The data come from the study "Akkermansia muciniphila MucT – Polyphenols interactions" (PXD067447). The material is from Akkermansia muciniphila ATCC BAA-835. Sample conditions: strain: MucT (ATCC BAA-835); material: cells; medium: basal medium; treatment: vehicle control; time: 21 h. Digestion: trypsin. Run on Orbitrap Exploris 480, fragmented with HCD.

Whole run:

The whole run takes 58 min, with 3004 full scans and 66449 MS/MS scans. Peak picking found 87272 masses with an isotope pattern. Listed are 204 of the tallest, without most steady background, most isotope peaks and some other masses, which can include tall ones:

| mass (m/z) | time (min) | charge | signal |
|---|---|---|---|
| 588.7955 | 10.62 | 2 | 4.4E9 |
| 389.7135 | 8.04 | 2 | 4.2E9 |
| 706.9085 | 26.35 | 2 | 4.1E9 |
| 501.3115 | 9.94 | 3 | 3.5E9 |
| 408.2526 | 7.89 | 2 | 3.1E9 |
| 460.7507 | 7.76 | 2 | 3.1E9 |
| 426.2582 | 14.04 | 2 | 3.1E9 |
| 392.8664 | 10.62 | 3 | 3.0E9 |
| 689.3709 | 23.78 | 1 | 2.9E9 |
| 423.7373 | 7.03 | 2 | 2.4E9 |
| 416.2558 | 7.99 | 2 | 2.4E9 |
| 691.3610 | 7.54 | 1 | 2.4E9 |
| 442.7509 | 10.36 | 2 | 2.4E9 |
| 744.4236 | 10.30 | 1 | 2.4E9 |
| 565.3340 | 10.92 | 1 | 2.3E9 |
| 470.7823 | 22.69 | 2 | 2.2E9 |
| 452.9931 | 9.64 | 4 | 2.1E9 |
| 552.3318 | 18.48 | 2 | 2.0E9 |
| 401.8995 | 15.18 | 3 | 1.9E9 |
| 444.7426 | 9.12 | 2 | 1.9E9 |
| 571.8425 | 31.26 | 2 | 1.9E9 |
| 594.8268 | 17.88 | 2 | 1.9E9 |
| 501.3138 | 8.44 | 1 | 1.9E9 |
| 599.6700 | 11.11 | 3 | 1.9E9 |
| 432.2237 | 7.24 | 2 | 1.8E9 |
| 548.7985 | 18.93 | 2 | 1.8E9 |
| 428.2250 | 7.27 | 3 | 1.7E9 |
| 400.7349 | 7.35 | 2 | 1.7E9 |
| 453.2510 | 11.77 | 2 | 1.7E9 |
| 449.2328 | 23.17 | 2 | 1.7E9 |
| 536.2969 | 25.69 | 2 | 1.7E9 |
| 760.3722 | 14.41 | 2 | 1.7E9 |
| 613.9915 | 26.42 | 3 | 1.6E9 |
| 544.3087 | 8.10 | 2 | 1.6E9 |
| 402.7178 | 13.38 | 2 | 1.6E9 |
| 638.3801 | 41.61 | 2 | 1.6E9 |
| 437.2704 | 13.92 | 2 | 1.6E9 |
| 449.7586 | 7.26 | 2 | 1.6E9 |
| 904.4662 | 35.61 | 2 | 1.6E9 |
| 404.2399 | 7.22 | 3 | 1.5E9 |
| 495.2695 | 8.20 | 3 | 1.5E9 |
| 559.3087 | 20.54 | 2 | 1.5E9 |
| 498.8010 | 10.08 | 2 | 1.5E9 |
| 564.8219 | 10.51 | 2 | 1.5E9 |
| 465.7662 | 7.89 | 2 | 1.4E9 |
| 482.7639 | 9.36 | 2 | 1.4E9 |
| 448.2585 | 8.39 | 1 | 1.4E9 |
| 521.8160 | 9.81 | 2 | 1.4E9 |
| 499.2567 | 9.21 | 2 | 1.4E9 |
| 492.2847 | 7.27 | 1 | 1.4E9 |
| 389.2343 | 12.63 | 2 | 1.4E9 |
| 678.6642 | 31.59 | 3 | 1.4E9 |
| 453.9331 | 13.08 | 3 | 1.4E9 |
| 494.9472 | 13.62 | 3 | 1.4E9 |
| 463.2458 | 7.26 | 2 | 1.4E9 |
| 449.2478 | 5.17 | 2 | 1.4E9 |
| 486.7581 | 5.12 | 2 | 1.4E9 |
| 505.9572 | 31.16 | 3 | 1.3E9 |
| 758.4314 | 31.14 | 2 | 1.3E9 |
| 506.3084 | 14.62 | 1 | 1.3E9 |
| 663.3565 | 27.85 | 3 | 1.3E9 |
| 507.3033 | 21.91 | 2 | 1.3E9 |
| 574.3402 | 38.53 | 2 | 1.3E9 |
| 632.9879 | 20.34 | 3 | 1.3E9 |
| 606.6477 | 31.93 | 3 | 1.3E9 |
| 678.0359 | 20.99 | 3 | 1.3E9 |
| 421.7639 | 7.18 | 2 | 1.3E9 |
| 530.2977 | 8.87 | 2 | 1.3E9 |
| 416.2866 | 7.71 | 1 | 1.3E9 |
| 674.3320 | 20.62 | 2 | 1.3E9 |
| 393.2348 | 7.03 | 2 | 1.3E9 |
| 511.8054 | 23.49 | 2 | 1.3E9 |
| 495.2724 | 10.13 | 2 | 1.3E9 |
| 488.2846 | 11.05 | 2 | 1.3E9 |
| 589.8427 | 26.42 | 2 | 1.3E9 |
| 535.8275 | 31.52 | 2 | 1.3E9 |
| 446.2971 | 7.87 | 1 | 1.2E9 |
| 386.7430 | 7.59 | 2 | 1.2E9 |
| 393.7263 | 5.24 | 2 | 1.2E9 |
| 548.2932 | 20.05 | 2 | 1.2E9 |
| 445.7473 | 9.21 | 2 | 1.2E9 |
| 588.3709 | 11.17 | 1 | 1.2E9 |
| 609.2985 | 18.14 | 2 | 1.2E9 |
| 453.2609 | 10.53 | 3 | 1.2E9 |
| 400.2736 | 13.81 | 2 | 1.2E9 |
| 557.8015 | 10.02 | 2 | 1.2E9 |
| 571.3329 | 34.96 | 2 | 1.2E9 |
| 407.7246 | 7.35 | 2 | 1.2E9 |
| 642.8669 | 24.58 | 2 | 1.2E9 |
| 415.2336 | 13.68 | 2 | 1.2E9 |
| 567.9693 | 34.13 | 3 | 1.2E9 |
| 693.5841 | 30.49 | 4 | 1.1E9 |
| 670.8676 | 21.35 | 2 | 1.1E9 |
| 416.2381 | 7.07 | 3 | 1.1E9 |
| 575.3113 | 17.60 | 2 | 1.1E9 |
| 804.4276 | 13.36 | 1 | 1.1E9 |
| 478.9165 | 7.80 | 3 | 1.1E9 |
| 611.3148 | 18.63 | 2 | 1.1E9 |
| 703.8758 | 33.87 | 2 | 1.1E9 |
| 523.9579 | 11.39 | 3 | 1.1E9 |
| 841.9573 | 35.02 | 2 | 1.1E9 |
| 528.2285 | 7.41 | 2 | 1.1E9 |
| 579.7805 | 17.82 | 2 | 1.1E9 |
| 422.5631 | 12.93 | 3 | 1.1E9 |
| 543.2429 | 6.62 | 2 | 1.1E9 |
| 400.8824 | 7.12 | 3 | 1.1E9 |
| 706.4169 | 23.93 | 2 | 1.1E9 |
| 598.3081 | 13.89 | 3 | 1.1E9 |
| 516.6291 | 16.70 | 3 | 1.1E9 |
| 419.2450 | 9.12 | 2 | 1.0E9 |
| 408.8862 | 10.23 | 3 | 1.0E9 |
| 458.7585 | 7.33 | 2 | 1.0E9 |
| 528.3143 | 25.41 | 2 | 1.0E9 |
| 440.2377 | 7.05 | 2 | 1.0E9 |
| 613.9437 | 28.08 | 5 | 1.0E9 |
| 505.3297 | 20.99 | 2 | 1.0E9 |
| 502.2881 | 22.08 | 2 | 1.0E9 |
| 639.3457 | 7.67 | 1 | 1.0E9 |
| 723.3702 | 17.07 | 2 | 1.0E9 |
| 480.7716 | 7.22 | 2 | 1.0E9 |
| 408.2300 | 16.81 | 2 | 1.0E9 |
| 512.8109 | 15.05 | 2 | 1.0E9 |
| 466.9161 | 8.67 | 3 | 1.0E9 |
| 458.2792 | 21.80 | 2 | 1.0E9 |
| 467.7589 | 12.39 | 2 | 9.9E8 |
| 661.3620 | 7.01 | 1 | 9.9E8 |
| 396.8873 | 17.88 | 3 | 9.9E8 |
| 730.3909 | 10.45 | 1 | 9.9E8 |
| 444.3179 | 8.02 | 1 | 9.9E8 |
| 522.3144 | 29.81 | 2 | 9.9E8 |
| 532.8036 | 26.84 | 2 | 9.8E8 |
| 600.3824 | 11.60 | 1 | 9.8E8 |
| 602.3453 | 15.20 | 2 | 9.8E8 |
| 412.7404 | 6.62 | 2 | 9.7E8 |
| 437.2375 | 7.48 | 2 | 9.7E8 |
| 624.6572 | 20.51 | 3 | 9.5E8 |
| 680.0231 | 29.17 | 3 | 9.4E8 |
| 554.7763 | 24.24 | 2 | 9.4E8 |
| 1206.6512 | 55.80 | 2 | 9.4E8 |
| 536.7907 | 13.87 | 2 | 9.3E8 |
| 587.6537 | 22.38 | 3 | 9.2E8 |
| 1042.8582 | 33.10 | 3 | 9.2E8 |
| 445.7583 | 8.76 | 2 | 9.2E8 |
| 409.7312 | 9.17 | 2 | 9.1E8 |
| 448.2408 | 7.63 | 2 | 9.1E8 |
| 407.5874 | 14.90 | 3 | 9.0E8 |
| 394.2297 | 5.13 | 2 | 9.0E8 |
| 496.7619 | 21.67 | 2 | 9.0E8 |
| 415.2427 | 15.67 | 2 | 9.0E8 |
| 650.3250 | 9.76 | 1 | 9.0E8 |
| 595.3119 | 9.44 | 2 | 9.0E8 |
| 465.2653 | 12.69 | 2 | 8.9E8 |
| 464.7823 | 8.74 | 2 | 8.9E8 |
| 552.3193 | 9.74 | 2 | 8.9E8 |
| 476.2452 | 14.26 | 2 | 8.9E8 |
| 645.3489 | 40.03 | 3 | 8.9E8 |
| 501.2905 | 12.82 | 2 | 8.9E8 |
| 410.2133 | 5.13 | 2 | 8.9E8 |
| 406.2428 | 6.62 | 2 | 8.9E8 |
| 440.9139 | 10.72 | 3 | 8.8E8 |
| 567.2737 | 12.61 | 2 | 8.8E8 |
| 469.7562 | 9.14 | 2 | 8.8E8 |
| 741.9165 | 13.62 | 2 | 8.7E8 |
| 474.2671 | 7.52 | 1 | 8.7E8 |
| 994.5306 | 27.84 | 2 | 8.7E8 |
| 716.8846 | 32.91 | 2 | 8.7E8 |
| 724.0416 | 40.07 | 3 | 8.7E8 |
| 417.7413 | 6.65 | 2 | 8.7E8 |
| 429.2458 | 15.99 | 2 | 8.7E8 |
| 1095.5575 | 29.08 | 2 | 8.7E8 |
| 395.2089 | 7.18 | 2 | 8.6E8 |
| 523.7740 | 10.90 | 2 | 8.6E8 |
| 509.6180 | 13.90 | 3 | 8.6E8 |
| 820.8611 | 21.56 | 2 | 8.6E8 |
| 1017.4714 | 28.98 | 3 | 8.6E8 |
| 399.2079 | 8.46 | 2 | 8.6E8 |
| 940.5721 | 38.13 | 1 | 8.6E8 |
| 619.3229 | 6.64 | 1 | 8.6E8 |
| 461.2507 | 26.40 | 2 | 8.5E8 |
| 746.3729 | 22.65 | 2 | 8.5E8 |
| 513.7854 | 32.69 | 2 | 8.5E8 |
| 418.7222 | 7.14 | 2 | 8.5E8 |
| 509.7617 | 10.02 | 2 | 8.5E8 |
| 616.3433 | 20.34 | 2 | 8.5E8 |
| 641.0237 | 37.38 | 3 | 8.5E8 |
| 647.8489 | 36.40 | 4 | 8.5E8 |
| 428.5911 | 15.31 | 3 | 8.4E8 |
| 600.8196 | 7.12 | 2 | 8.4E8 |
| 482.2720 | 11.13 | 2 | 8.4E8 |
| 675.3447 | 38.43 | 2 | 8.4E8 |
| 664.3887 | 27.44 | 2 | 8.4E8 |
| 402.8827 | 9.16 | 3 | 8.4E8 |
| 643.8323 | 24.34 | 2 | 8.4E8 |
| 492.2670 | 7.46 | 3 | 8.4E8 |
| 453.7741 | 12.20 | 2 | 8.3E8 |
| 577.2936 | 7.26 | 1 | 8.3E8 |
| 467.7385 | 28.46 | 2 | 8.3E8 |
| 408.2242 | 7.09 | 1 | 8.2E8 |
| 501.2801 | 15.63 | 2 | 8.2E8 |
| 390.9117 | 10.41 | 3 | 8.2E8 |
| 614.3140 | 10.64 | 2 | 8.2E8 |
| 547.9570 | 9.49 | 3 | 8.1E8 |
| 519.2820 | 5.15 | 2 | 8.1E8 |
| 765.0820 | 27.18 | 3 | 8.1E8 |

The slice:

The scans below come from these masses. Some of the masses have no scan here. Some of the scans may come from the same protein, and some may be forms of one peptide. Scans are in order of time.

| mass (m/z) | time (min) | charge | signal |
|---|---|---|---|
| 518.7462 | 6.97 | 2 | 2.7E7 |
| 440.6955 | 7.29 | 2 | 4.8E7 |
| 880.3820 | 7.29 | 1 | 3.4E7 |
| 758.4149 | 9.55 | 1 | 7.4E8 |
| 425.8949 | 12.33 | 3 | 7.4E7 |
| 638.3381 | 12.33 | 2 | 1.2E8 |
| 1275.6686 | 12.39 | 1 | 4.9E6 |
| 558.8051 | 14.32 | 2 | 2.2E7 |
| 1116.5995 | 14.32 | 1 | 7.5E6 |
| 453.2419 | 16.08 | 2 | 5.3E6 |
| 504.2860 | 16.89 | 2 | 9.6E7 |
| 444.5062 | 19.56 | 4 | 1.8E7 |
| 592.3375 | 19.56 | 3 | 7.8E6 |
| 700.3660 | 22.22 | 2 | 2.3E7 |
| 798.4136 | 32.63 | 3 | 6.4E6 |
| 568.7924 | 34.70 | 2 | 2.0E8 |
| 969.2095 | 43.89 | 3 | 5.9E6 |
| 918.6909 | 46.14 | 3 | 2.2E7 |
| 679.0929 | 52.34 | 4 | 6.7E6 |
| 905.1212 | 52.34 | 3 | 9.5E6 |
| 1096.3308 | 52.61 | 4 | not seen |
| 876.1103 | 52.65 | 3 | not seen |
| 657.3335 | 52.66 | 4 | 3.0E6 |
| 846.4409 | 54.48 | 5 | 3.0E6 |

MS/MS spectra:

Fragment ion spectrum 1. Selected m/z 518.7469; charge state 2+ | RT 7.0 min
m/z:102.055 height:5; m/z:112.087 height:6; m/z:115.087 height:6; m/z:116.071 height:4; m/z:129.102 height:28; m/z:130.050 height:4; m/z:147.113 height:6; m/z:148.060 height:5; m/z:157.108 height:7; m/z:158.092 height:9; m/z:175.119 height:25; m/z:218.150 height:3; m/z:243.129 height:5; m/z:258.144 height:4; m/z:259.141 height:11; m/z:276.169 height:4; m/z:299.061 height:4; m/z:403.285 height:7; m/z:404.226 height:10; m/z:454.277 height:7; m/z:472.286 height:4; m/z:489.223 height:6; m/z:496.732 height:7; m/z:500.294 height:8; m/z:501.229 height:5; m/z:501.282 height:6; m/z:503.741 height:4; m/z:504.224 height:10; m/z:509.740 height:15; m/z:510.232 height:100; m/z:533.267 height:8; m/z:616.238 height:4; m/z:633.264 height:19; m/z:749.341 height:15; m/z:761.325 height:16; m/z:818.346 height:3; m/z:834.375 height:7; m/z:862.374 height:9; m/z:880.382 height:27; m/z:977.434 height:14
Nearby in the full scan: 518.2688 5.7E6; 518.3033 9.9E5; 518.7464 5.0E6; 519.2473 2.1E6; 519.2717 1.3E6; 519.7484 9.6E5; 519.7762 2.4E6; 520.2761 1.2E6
ID: RMSEEQTR - 0.99
Source protein: Phosphoglucomutase/phosphomannomutase alpha/beta/alpha domain I (Amuc_0155, B2ULV5)
Marked peaks: 102.06 (immonium E); 112.09 (immonium R-NH3); 157.11 (y1-H2O); 158.09 (y1-NH3); 175.12 (y1); 259.14 (y2-NH3); 276.17 (y2); 404.23 (y3); 504.22 (b4); 509.74 (p-H2O 2+); 510.23 (p-NH3 2+); 533.27 (y4); 616.24 (b5-NH3); 633.26 (b5); 749.34 (y6); 761.33 (b6); 834.38 (a7); 862.37 (b7); 880.38 (y7)

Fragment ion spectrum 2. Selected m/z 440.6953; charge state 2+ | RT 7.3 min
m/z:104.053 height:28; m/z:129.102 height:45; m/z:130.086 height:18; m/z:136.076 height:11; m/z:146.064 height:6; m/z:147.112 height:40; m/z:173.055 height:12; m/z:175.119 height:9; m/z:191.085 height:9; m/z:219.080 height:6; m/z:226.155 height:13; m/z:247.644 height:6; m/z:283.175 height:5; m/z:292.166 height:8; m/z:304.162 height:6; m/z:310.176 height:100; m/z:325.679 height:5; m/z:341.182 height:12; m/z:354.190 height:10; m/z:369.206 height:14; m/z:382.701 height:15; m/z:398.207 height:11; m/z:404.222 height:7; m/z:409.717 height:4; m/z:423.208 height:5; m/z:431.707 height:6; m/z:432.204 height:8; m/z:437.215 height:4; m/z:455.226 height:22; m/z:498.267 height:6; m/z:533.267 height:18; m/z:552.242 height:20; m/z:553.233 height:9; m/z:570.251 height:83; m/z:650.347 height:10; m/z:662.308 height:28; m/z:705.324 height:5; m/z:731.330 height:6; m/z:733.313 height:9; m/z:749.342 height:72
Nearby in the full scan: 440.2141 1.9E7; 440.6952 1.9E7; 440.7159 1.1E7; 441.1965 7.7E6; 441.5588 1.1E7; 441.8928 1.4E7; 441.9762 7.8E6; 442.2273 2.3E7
Compared with scan 1, the neutral mass is about 156.10 Da lighter. Recurring here: that scan's y1, y3, y4 and y6.
ID: MSEEQTR - 0.99
Source protein: Phosphoglucomutase/phosphomannomutase alpha/beta/alpha domain I (Amuc_0155, B2ULV5)
Marked peaks: 104.05 (immonium M); 175.12 (y1); 191.09 (a2); 219.08 (b2); 404.22 (y3); 533.27 (y4); 662.31 (y5); 731.33 (y6-H2O); 749.34 (y6)

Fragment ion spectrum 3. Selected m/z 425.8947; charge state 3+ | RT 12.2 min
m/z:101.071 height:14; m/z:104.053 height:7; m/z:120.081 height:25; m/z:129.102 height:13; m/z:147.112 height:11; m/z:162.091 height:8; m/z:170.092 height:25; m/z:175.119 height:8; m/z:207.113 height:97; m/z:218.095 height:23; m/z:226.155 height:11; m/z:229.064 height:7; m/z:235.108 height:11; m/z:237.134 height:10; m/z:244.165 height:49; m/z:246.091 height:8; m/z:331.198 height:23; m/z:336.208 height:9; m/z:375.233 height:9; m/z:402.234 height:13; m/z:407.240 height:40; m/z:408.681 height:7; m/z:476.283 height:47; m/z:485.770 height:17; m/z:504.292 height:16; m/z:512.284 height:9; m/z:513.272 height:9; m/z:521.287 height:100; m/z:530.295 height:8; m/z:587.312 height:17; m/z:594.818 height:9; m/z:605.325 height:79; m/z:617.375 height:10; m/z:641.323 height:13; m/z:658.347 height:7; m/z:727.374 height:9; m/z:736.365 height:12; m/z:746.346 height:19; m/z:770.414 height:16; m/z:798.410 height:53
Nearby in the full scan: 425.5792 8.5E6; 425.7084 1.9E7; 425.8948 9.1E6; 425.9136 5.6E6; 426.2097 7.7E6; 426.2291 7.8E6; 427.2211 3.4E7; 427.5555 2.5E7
ID: SFAVRPSGTEPK - 0.90
Source protein: Phosphoglucomutase/phosphomannomutase alpha/beta/alpha domain I (Amuc_0155, B2ULV5)
Marked peaks: 120.08 (immonium F); 129.10 (y1-H2O); 147.11 (y1); 207.11 (a2); 226.16 (y2-H2O); 235.11 (b2); 244.17 (y2); 485.77 (y9 2+); 512.28 (y10-H2O 2+); 513.27 (y5-H2O); 521.29 (y10 2+); 594.82 (y11 2+)
Probable second peptide in the scan: VHVAPLQQAPSK, charge 3, m/z 425.58; its peaks: 237.13 (b2); 331.20 (y3); 402.23 (y4); 407.24 (b4); 504.29 (b5); 530.30 (y5); 617.38 (b6); 658.35 (y6)

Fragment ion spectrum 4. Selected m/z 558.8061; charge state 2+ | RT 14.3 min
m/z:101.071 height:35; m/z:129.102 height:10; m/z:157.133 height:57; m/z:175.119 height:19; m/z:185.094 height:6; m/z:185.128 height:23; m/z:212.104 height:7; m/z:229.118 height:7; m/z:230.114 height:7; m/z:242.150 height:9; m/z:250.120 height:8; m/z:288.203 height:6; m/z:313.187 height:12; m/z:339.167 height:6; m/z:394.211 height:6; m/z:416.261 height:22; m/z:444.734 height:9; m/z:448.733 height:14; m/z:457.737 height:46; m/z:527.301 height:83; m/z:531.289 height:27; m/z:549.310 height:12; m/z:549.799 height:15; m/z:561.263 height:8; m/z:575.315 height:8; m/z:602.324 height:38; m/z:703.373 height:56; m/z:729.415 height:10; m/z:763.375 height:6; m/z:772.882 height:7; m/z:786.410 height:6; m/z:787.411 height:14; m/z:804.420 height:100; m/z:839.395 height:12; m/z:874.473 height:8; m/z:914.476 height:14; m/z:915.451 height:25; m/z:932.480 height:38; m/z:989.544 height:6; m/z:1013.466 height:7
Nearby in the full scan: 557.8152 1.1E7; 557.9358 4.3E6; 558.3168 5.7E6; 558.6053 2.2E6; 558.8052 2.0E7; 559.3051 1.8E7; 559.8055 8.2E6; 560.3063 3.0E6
ID: ALQTTADQIR - 0.99
Source protein: Phosphoenolpyruvate-protein phosphotransferase (Amuc_1756, B2UML8)
Marked peaks: 101.07 (immonium Q); 157.13 (a2); 175.12 (y1); 185.13 (b2); 212.10 (QT-H2O internal); 230.11 (QT internal); 242.15 (LQ internal); 288.20 (y2); 313.19 (b3); 416.26 (y3); 457.74 (y8-H2O 2+); 531.29 (y4); 549.80 (p-H2O 2+); 602.32 (y5); 703.37 (y6); 786.41 (y7-H2O); 804.42 (y7); 914.48 (y8-H2O); 915.45 (y8-NH3); 932.48 (y8)

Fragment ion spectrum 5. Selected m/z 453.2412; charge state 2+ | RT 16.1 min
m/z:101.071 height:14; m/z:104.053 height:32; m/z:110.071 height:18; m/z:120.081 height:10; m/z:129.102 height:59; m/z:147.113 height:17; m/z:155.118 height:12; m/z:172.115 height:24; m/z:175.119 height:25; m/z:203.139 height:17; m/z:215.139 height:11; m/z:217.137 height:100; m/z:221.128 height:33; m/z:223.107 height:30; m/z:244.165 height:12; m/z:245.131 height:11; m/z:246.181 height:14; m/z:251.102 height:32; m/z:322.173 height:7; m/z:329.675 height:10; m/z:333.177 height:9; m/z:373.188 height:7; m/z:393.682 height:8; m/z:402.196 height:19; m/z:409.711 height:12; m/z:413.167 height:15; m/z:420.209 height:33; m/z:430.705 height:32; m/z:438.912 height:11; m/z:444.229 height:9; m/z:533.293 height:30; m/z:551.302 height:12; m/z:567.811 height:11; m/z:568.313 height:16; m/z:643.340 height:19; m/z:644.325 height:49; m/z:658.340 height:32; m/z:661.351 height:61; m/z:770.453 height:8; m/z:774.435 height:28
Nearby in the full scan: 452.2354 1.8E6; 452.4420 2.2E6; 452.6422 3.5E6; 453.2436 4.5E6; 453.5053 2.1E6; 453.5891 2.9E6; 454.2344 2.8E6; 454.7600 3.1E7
ID: MIQISGEK - 0.99
Source protein: Phosphoenolpyruvate-protein phosphotransferase (Amuc_1756, B2UML8)
Marked peaks: 101.07 (immonium Q); 104.05 (immonium M); 129.10 (y1-H2O); 147.11 (y1); 217.14 (a2); 245.13 (b2); 322.17 (y6-H2O 2+); 333.18 (y3); 373.19 (b3); 402.20 (y4-H2O); 420.21 (y4); 533.29 (y5); 643.34 (y6-H2O); 644.33 (y6-NH3); 661.35 (y6); 774.44 (y7)

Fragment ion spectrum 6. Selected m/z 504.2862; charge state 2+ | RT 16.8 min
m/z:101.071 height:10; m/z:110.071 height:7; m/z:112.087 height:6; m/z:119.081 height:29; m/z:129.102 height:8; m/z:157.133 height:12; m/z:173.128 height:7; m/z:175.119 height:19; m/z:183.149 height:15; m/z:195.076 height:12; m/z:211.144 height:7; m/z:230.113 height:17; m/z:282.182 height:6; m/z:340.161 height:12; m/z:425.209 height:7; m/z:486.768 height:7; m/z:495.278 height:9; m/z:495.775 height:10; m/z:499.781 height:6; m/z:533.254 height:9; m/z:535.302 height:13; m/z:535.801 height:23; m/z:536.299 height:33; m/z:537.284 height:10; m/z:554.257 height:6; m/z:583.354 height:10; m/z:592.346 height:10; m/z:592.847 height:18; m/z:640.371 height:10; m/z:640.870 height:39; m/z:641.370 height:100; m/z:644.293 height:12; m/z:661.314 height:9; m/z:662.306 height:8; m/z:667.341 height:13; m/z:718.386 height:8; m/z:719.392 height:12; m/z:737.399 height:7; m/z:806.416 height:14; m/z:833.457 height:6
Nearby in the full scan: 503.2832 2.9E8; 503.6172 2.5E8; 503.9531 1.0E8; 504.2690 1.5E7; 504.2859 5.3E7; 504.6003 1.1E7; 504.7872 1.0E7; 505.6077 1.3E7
ID: ALRLEYSR - 0.99
Source protein: Phosphoglucomutase/phosphomannomutase alpha/beta/alpha domain I (Amuc_0155, B2ULV5)
Marked peaks: 112.09 (immonium R-NH3); 157.13 (a2); 175.12 (y1); 425.21 (y3); 495.28 (p-H2O 2+); 495.78 (p-NH3 2+); 554.26 (y4); 583.35 (b5); 667.34 (y5); 806.42 (y6-NH3); 833.46 (b7)

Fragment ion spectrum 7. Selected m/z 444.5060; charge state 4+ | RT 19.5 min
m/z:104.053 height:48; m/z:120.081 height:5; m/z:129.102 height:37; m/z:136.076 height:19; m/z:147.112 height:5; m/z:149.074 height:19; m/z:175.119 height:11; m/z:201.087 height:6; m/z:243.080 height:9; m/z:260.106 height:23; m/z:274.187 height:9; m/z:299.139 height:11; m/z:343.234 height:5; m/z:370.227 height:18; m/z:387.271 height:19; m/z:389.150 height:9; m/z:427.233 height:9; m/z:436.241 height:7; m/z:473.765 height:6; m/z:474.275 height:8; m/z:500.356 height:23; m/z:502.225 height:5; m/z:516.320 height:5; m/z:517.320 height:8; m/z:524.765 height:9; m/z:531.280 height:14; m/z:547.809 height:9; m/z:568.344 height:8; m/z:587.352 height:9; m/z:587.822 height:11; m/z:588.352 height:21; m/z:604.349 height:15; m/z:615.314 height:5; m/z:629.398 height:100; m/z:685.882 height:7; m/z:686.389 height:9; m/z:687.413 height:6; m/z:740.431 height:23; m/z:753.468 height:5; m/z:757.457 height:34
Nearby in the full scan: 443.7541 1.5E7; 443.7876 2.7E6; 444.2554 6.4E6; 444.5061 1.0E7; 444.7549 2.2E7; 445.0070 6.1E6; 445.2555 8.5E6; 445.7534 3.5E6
ID: IKYYLFGHGKPGAPVK - 0.99
Source protein: Phosphoglucomutase/phosphomannomutase alpha/beta/alpha domain I (Amuc_0155, B2ULV5)
Marked peaks: 120.08 (immonium F); 129.10 (y1-H2O); 136.08 (immonium Y); 147.11 (y1); 343.23 (y3); 474.28 (y10 2+); 531.28 (b9-H2O 2+); 547.81 (y11 2+); 568.34 (y6); 604.35 (y12 2+); 685.88 (y13 2+); 686.39 (y13 2+ isotope); 753.47 (y8)

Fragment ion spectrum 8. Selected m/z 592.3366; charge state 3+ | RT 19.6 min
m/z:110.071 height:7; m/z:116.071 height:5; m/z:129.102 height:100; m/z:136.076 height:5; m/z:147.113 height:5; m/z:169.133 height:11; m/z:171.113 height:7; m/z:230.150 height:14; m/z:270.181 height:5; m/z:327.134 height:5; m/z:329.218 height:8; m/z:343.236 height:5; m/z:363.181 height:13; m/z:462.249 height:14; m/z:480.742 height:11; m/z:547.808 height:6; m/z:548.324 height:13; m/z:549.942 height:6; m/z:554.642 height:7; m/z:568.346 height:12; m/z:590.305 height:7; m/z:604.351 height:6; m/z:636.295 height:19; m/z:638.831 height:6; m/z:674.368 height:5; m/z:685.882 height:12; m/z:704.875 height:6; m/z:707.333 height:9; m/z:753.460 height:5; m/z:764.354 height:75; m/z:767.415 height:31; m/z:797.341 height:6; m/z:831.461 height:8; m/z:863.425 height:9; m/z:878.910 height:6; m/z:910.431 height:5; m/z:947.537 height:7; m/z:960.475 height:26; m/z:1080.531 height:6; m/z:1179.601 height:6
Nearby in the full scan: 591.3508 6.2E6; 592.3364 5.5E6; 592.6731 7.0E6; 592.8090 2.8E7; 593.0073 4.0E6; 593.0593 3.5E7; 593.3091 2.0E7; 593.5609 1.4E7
Same neutral mass as scan 7, in a different charge state and at about the same time. Shared peaks include that scan's y1, y3, y6, y8, y11 2+, y12 2+ and y13 2+.
ID: IKYYLFGHGKPGAPVK - 0.99
Source protein: Phosphoglucomutase/phosphomannomutase alpha/beta/alpha domain I (Amuc_0155, B2ULV5)
Marked peaks: 110.07 (immonium H); 129.10 (y1-H2O); 136.08 (immonium Y); 147.11 (y1); 343.24 (y3); 547.81 (y11 2+); 554.64 (y15 3+); 568.35 (y6); 604.35 (y12 2+); 685.88 (y13 2+); 753.46 (y8); 767.42 (y14 2+); 831.46 (y15 2+); 947.54 (y10)

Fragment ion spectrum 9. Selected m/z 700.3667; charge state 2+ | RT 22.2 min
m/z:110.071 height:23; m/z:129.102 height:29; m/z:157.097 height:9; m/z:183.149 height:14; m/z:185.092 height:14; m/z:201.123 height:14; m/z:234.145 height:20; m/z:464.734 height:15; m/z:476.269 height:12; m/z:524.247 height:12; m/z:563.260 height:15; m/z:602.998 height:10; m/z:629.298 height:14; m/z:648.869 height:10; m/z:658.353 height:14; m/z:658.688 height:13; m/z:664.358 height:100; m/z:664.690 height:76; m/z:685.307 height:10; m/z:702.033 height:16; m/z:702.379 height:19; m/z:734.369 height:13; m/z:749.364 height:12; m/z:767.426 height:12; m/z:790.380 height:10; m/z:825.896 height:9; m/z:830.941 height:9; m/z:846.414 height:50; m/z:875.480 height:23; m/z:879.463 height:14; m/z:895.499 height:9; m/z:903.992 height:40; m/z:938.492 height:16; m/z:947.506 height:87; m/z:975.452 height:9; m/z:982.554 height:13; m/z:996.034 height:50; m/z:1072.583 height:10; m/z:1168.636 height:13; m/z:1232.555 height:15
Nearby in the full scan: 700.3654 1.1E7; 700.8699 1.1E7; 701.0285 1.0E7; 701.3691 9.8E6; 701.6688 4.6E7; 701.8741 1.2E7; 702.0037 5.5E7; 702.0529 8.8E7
ID: VESHAPAILDGYK - 0.45
Source protein: a variant or close relative of Phosphoenolpyruvate-protein phosphotransferase (Amuc_1756, B2UML8), if the peptide is right
Marked peaks: 110.07 (immonium H); 129.10 (y1-H2O); 201.12 (a2); 524.25 (b5); 947.51 (y9)

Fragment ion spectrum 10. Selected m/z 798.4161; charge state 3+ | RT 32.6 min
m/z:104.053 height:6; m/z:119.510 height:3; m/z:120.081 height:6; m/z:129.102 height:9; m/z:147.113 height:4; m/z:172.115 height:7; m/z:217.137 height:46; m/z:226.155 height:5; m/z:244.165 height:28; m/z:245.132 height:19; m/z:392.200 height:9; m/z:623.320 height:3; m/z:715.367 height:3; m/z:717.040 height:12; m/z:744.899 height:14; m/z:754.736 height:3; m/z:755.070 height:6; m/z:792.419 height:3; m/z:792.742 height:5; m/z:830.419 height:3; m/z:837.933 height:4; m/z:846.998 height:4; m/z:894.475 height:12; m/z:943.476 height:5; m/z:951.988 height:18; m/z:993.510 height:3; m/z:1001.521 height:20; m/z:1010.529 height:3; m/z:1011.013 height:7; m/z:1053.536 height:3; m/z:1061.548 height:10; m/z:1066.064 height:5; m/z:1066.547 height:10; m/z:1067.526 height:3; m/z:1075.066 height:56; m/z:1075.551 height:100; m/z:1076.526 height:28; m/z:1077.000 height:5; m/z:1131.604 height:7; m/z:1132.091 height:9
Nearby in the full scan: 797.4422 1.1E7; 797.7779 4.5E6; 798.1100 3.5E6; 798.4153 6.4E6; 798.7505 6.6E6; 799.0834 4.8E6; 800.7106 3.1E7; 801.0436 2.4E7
ID: MIFVDLADGRSFAVRPSGTEPK - 0.99
Source protein: Phosphoglucomutase/phosphomannomutase alpha/beta/alpha domain I (Amuc_0155, B2ULV5)
Marked peaks: 104.05 (immonium M); 120.08 (immonium F); 129.10 (y1-H2O); 147.11 (y1); 217.14 (a2); 226.16 (y2-H2O); 244.17 (y2); 245.13 (b2); 392.20 (b3); 715.37 (y7); 717.04 (y20 3+); 744.90 (y14 2+); 754.74 (y21 3+); 755.07 (y21 3+ isotope); 792.42 (p-H2O 3+); 792.74 (p-NH3 3+); 837.93 (y16 2+); 894.48 (y17 2+); 943.48 (y18-NH3 2+); 951.99 (y18 2+); 1001.52 (y19 2+); 1011.01 (b19 2+); 1066.06 (y20-H2O 2+); 1066.55 (b20-H2O 2+); 1075.07 (y20 2+); 1075.55 (b20 2+); 1131.60 (y21 2+)

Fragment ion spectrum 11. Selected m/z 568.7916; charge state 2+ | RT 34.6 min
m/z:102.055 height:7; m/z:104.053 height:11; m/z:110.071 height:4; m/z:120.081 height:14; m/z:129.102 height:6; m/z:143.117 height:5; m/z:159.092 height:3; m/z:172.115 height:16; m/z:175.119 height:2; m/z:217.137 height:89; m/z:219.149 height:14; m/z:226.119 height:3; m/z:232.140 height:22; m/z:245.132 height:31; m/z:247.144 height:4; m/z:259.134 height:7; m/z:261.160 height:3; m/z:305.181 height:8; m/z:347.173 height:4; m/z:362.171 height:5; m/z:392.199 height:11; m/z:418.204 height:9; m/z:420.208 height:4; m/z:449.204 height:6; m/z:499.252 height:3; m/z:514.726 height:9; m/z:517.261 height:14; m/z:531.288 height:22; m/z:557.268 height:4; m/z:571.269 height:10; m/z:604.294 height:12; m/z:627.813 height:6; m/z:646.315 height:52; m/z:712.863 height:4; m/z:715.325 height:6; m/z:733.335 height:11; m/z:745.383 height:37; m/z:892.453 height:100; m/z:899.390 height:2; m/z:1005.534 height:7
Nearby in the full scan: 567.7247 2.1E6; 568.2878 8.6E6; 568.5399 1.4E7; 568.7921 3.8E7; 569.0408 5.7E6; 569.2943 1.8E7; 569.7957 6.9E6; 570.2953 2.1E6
ID: MIFVDLADGR - 0.99
Source protein: Phosphoglucomutase/phosphomannomutase alpha/beta/alpha domain I (Amuc_0155, B2ULV5)
Marked peaks: 104.05 (immonium M); 120.08 (immonium F); 175.12 (y1); 217.14 (a2); 219.15 (FV-CO internal); 232.14 (y2); 245.13 (b2); 247.14 (FV internal); 261.16 (IF internal); 362.17 (FVD internal); 392.20 (b3); 418.20 (y4); 531.29 (y5); 646.32 (y6); 745.38 (y7); 892.45 (y8); 1005.53 (y9)
Probable second peptide in the scan: NKWMAEHMLLLGIESPDGTK, charge 4, m/z 568.29; its peaks: 305.18 (y3); 420.21 (y4); 517.26 (y5); 604.29 (y6); 733.34 (y7)

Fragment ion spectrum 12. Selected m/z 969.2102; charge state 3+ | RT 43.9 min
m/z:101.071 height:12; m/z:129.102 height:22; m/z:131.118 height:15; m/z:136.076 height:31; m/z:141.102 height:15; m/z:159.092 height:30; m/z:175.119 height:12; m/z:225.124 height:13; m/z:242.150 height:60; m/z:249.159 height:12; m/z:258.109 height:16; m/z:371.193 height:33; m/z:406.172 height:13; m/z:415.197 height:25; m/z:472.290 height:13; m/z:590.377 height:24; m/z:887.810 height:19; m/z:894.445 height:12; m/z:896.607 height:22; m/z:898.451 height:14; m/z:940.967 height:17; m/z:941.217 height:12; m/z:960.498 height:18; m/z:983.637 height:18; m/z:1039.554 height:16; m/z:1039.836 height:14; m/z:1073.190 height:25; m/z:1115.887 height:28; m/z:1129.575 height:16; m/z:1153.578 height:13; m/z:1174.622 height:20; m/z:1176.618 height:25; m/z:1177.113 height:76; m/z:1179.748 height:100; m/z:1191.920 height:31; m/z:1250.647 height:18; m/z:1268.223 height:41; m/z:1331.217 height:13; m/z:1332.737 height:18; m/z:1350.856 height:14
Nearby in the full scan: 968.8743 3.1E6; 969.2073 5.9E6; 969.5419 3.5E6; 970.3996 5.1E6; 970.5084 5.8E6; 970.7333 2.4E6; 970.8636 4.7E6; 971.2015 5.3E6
ID: IQEPISTEETWLQGIPVSPGIALGKIK picked at isotope +1 - 0.50; else IQEPISTEETWLQ(+0.98)GIPVSPGIALGKIK - 0.05
The extra dalton could be deamidation or an isotope peak.
Source protein: Phosphoenolpyruvate-protein phosphotransferase (Amuc_1756, B2UML8), if the peptide is right
Marked peaks for the first candidate: 101.07 (immonium Q); 129.10 (y1-H2O); 159.09 (immonium W); 225.12 (b2-NH3); 242.15 (b2); 371.19 (b3); 590.38 (y12 2+); 898.45 (b8); 1179.75 (y12)

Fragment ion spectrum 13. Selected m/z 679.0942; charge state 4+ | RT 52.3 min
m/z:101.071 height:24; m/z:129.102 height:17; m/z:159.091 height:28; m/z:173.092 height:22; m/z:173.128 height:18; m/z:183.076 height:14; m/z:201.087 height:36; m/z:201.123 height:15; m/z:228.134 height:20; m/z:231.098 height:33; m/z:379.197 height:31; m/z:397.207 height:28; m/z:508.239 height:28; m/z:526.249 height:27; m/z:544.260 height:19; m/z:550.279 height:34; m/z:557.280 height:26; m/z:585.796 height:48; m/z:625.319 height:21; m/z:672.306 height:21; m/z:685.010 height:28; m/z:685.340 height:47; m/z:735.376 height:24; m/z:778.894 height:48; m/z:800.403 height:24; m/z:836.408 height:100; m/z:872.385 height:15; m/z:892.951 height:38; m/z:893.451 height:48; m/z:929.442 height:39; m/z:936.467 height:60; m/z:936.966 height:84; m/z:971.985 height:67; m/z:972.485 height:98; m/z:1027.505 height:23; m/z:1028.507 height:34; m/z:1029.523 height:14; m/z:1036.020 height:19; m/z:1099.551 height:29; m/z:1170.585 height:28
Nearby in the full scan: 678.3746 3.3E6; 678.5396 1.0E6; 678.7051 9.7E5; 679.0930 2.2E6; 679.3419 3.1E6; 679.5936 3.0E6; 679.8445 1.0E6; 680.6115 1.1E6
ID: EALTEVQASLDSLWAAVEKDAHSRS - 0.99
Source protein: Phosphoglucomutase/phosphomannomutase alpha/beta/alpha domain I (Amuc_0155, B2ULV5)
Marked peaks: 101.07 (immonium Q); 159.09 (immonium W); 173.09 (a2); 173.13 (SL-CO internal); 183.08 (b2-H2O); 201.09 (b2); 201.12 (SL internal); 228.13 (VQ internal); 231.10 (TE internal); 397.21 (b4-H2O); 526.25 (b5-H2O); 544.26 (b5); 550.28 (y10 2+); 557.28 (y5); 585.80 (y11 2+); 625.32 (b6-H2O); 672.31 (y6); 735.38 (y13 2+); 778.89 (y14 2+); 800.40 (y7); 836.41 (y15 2+); 892.95 (y16 2+); 893.45 (y16 2+ isotope); 936.47 (y17 2+); 936.97 (y17 2+ isotope); 971.99 (y18 2+); 972.49 (y18 2+ isotope); 1027.51 (y19-NH3 2+); 1028.51 (y9); 1036.02 (y19 2+); 1099.55 (y10); 1170.59 (y11)

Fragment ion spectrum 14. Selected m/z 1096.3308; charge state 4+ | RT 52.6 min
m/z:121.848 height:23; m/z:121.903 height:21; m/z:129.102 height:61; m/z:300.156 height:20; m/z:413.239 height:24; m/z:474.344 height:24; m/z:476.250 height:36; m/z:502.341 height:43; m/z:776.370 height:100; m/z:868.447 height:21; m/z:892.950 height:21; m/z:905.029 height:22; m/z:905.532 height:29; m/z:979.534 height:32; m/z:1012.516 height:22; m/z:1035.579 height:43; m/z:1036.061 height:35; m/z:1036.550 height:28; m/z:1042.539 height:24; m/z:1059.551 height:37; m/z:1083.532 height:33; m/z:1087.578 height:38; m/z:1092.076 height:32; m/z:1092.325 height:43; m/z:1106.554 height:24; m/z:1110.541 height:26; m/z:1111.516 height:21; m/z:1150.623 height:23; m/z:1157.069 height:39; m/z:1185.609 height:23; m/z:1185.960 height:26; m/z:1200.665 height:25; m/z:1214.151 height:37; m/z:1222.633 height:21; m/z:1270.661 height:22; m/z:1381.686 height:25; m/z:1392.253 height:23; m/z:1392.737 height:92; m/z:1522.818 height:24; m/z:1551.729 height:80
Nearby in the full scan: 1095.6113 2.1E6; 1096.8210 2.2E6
ID: IKYYLFGHGKPGAPVKEALTEVQASLDSLWAAVEKDAHSR - 0.60
Source protein: Phosphoglucomutase/phosphomannomutase alpha/beta/alpha domain I (Amuc_0155, B2ULV5), if the peptide is right
Marked peaks: 892.95 (y16 2+); 1012.52 (y9); 1035.58 (b19 2+); 1092.08 (p-NH3 4+); 1092.33 (p-NH3 4+ isotope); 1106.55 (y20 2+); 1150.62 (b21 2+); 1157.07 (y21 2+); 1185.61 (y34 3+)

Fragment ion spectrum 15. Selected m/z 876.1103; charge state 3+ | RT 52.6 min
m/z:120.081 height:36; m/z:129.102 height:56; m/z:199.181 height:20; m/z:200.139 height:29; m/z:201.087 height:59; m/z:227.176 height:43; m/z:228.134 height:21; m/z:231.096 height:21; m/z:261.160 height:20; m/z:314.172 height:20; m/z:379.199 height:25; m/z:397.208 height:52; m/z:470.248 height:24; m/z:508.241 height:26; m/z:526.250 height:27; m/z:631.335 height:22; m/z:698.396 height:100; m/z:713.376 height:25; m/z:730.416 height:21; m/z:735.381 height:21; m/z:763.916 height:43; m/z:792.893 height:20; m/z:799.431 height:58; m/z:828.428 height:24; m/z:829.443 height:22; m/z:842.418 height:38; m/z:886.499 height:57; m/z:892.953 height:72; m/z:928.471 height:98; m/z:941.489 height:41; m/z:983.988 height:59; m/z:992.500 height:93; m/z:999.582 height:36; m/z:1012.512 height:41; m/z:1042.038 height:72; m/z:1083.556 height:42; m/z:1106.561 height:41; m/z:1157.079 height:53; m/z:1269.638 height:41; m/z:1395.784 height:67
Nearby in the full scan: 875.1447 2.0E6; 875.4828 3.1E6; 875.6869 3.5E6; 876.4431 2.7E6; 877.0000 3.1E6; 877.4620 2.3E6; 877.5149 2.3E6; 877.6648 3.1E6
Compared with scan 13, this peptide measures about 87.04 Da lighter. The peaks in common include scan 13's b2. Shifted by that mass: that scan's y5 to 470.25 (y4 here), y7 to 713.38 (y6 here), y9 to 941.49 (y8 here), y10 to 1012.51 (y9 here), y11 to 1083.56 (y10 here).
ID: EALTEVQASLDSLWAAVEKDAHSR - 0.99
Source protein: Phosphoglucomutase/phosphomannomutase alpha/beta/alpha domain I (Amuc_0155, B2ULV5)
Marked peaks: 200.14 (VQ-CO internal); 201.09 (b2); 228.13 (VQ internal); 231.10 (TE internal); 314.17 (b3); 397.21 (b4-H2O); 470.25 (y4); 526.25 (b5-H2O); 713.38 (y6); 735.38 (y13 2+); 792.89 (y14 2+); 892.95 (y16 2+); 928.47 (y17 2+); 941.49 (y8); 983.99 (y18-NH3 2+); 992.50 (y18 2+); 1012.51 (y9); 1042.04 (y19 2+); 1083.56 (y10); 1106.56 (y20 2+); 1157.08 (y21 2+); 1269.64 (y11)
Probable second peptide in the scan: ILMPGEILGVVGELGAGK, charge 2, m/z 877.00; its peaks: 227.18 (b2); 730.42 (y8); 886.50 (y10); 999.58 (y11); 1395.78 (y15)

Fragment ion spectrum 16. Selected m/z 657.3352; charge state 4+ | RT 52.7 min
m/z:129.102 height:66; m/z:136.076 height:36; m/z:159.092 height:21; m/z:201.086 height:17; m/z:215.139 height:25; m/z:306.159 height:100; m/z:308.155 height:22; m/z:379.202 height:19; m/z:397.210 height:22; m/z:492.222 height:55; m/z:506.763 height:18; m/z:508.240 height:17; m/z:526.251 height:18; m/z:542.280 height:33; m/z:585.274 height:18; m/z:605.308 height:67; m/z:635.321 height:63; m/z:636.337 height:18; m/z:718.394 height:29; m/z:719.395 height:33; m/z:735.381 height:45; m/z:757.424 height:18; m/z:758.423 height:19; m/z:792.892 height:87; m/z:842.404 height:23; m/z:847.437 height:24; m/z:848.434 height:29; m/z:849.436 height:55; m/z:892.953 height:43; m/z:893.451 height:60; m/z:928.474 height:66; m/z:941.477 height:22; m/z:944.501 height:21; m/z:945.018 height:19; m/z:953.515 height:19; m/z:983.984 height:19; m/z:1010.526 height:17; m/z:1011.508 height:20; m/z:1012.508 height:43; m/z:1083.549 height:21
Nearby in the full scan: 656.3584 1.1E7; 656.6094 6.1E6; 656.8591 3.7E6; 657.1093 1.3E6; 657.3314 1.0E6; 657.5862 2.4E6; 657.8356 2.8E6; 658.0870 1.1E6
The same neutral mass as scan 15, at another charge and at about the same time. Shared peaks include that scan's b2, y8, y9, y10, y13 2+, y14 2+, y16 2+ and y17 2+.
ID: EALTEVQASLDSLWAAVEKDAHSR - 0.99
Source protein: Phosphoglucomutase/phosphomannomutase alpha/beta/alpha domain I (Amuc_0155, B2ULV5)
Marked peaks: 159.09 (immonium W); 201.09 (b2); 215.14 (LT internal); 397.21 (b4-H2O); 506.76 (y9 2+); 526.25 (b5-H2O); 542.28 (y10 2+); 585.27 (y5); 635.32 (y11 2+); 735.38 (y13 2+); 792.89 (y14 2+); 842.40 (y7); 849.44 (y15 2+); 892.95 (y16 2+); 893.45 (y16 2+ isotope); 928.47 (y17 2+); 941.48 (y8); 983.98 (y18-NH3 2+); 1012.51 (y9); 1083.55 (y10)
Probable second peptide in the scan: ELKEKFPDAVLKNVYEILADMR, charge 4, m/z 656.11; its peaks: 306.16 (y2); 492.22 (y4); 605.31 (y5); 718.39 (y6); 847.44 (y7)

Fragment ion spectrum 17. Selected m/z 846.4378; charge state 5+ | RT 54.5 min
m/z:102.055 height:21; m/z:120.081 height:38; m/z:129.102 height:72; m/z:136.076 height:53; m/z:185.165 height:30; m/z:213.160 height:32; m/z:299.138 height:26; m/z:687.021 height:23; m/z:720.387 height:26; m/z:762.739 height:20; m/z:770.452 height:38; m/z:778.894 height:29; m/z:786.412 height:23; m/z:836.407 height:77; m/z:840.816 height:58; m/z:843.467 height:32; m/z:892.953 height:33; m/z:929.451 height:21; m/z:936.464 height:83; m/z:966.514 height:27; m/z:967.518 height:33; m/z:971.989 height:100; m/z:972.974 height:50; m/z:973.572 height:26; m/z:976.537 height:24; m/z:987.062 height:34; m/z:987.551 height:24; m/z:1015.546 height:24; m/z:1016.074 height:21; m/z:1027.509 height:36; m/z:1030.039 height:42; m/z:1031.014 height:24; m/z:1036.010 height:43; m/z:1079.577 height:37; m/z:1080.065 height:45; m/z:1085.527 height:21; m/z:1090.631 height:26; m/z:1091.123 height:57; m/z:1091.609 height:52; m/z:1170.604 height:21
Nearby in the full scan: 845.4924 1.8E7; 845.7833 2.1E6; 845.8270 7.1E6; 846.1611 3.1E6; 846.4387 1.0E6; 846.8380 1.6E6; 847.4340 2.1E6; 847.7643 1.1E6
Against scan 13, this peptide measures about 1514.80 Da heavier. Recurring here: scan 13's y11, y14 2+, y15 2+, y16 2+, y17 2+, y18 2+ and y19 2+.
ID: YYLFGHGKPGAPVKEALTEVQASLDSLWAAVEKDAHSRS - 0.60
Source protein: Phosphoglucomutase/phosphomannomutase alpha/beta/alpha domain I (Amuc_0155, B2ULV5), if the peptide is right
Marked peaks: 102.06 (immonium E); 120.08 (immonium F); 136.08 (immonium Y); 299.14 (a2); 687.02 (b19 3+); 762.74 (b21 3+); 778.89 (y14 2+); 786.41 (b22 3+); 836.41 (y15 2+); 892.95 (y16 2+); 929.45 (y8); 936.46 (y17 2+); 971.99 (y18 2+); 1027.51 (y19-NH3 2+); 1030.04 (b19 2+); 1036.01 (y19 2+); 1079.58 (b20 2+); 1085.53 (y20 2+); 1170.60 (y11)

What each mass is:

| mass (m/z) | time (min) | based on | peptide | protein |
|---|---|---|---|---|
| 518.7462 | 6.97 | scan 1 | RMSEEQTR | Phosphoglucomutase/phosphomannomutase alpha/beta/alpha domain I (B2ULV5) |
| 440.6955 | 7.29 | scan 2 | MSEEQTR | Phosphoglucomutase/phosphomannomutase alpha/beta/alpha domain I (B2ULV5) |
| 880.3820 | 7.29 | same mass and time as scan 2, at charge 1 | MSEEQTR | Phosphoglucomutase/phosphomannomutase alpha/beta/alpha domain I (B2ULV5) |
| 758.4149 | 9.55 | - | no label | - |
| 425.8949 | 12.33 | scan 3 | SFAVRPSGTEPK | Phosphoglucomutase/phosphomannomutase alpha/beta/alpha domain I (B2ULV5) |
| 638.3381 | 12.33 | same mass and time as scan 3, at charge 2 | SFAVRPSGTEPK | Phosphoglucomutase/phosphomannomutase alpha/beta/alpha domain I (B2ULV5) |
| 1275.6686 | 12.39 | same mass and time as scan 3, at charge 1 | SFAVRPSGTEPK | Phosphoglucomutase/phosphomannomutase alpha/beta/alpha domain I (B2ULV5) |
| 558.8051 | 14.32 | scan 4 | ALQTTADQIR | Phosphoenolpyruvate-protein phosphotransferase (B2UML8) |
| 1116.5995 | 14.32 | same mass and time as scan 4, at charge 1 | ALQTTADQIR | Phosphoenolpyruvate-protein phosphotransferase (B2UML8) |
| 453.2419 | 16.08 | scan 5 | MIQISGEK | Phosphoenolpyruvate-protein phosphotransferase (B2UML8) |
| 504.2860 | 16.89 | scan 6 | ALRLEYSR | Phosphoglucomutase/phosphomannomutase alpha/beta/alpha domain I (B2ULV5) |
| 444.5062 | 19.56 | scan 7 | IKYYLFGHGKPGAPVK | Phosphoglucomutase/phosphomannomutase alpha/beta/alpha domain I (B2ULV5) |
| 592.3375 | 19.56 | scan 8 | IKYYLFGHGKPGAPVK | Phosphoglucomutase/phosphomannomutase alpha/beta/alpha domain I (B2ULV5) |
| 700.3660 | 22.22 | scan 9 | VESHAPAILDGYK (only a guess) | a variant or close relative of Phosphoenolpyruvate-protein phosphotransferase (B2UML8), if the peptide is right |
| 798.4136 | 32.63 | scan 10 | MIFVDLADGRSFAVRPSGTEPK | Phosphoglucomutase/phosphomannomutase alpha/beta/alpha domain I (B2ULV5) |
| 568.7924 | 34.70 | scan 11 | MIFVDLADGR | Phosphoglucomutase/phosphomannomutase alpha/beta/alpha domain I (B2ULV5) |
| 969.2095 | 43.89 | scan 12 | IQEPISTEETWLQGIPVSPGIALGKIK picked at isotope +1 (only a guess) | Phosphoenolpyruvate-protein phosphotransferase (B2UML8), if the peptide is right |
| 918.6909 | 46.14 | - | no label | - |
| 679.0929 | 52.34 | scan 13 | EALTEVQASLDSLWAAVEKDAHSRS | Phosphoglucomutase/phosphomannomutase alpha/beta/alpha domain I (B2ULV5) |
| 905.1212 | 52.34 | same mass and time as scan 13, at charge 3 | EALTEVQASLDSLWAAVEKDAHSRS | Phosphoglucomutase/phosphomannomutase alpha/beta/alpha domain I (B2ULV5) |
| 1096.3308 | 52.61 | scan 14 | IKYYLFGHGKPGAPVKEALTEVQASLDSLWAAVEKDAHSR (uncertain) | Phosphoglucomutase/phosphomannomutase alpha/beta/alpha domain I (B2ULV5), if the peptide is right |
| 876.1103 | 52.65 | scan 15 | EALTEVQASLDSLWAAVEKDAHSR | Phosphoglucomutase/phosphomannomutase alpha/beta/alpha domain I (B2ULV5) |
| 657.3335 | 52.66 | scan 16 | EALTEVQASLDSLWAAVEKDAHSR | Phosphoglucomutase/phosphomannomutase alpha/beta/alpha domain I (B2ULV5) |
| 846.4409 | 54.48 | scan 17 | YYLFGHGKPGAPVKEALTEVQASLDSLWAAVEKDAHSRS (uncertain) | Phosphoglucomutase/phosphomannomutase alpha/beta/alpha domain I (B2ULV5), if the peptide is right |

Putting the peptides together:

- Scans 1, 2, 3, 6, 7, 8, 10, 11, 13, 15 and 16: 9 peptides of Phosphoglucomutase/phosphomannomutase alpha/beta/alpha domain I (Amuc_0155, B2ULV5). These scans cover residues 454-469 and 589-651 of its 651 residues. Scans 14 and 17 may belong here too.
- Scans 4 and 5: 2 peptides of Phosphoenolpyruvate-protein phosphotransferase (Amuc_1756, B2UML8). These scans cover residues 57-66 and 72-79 of its 592 residues. Scans 9 and 12 may belong here too.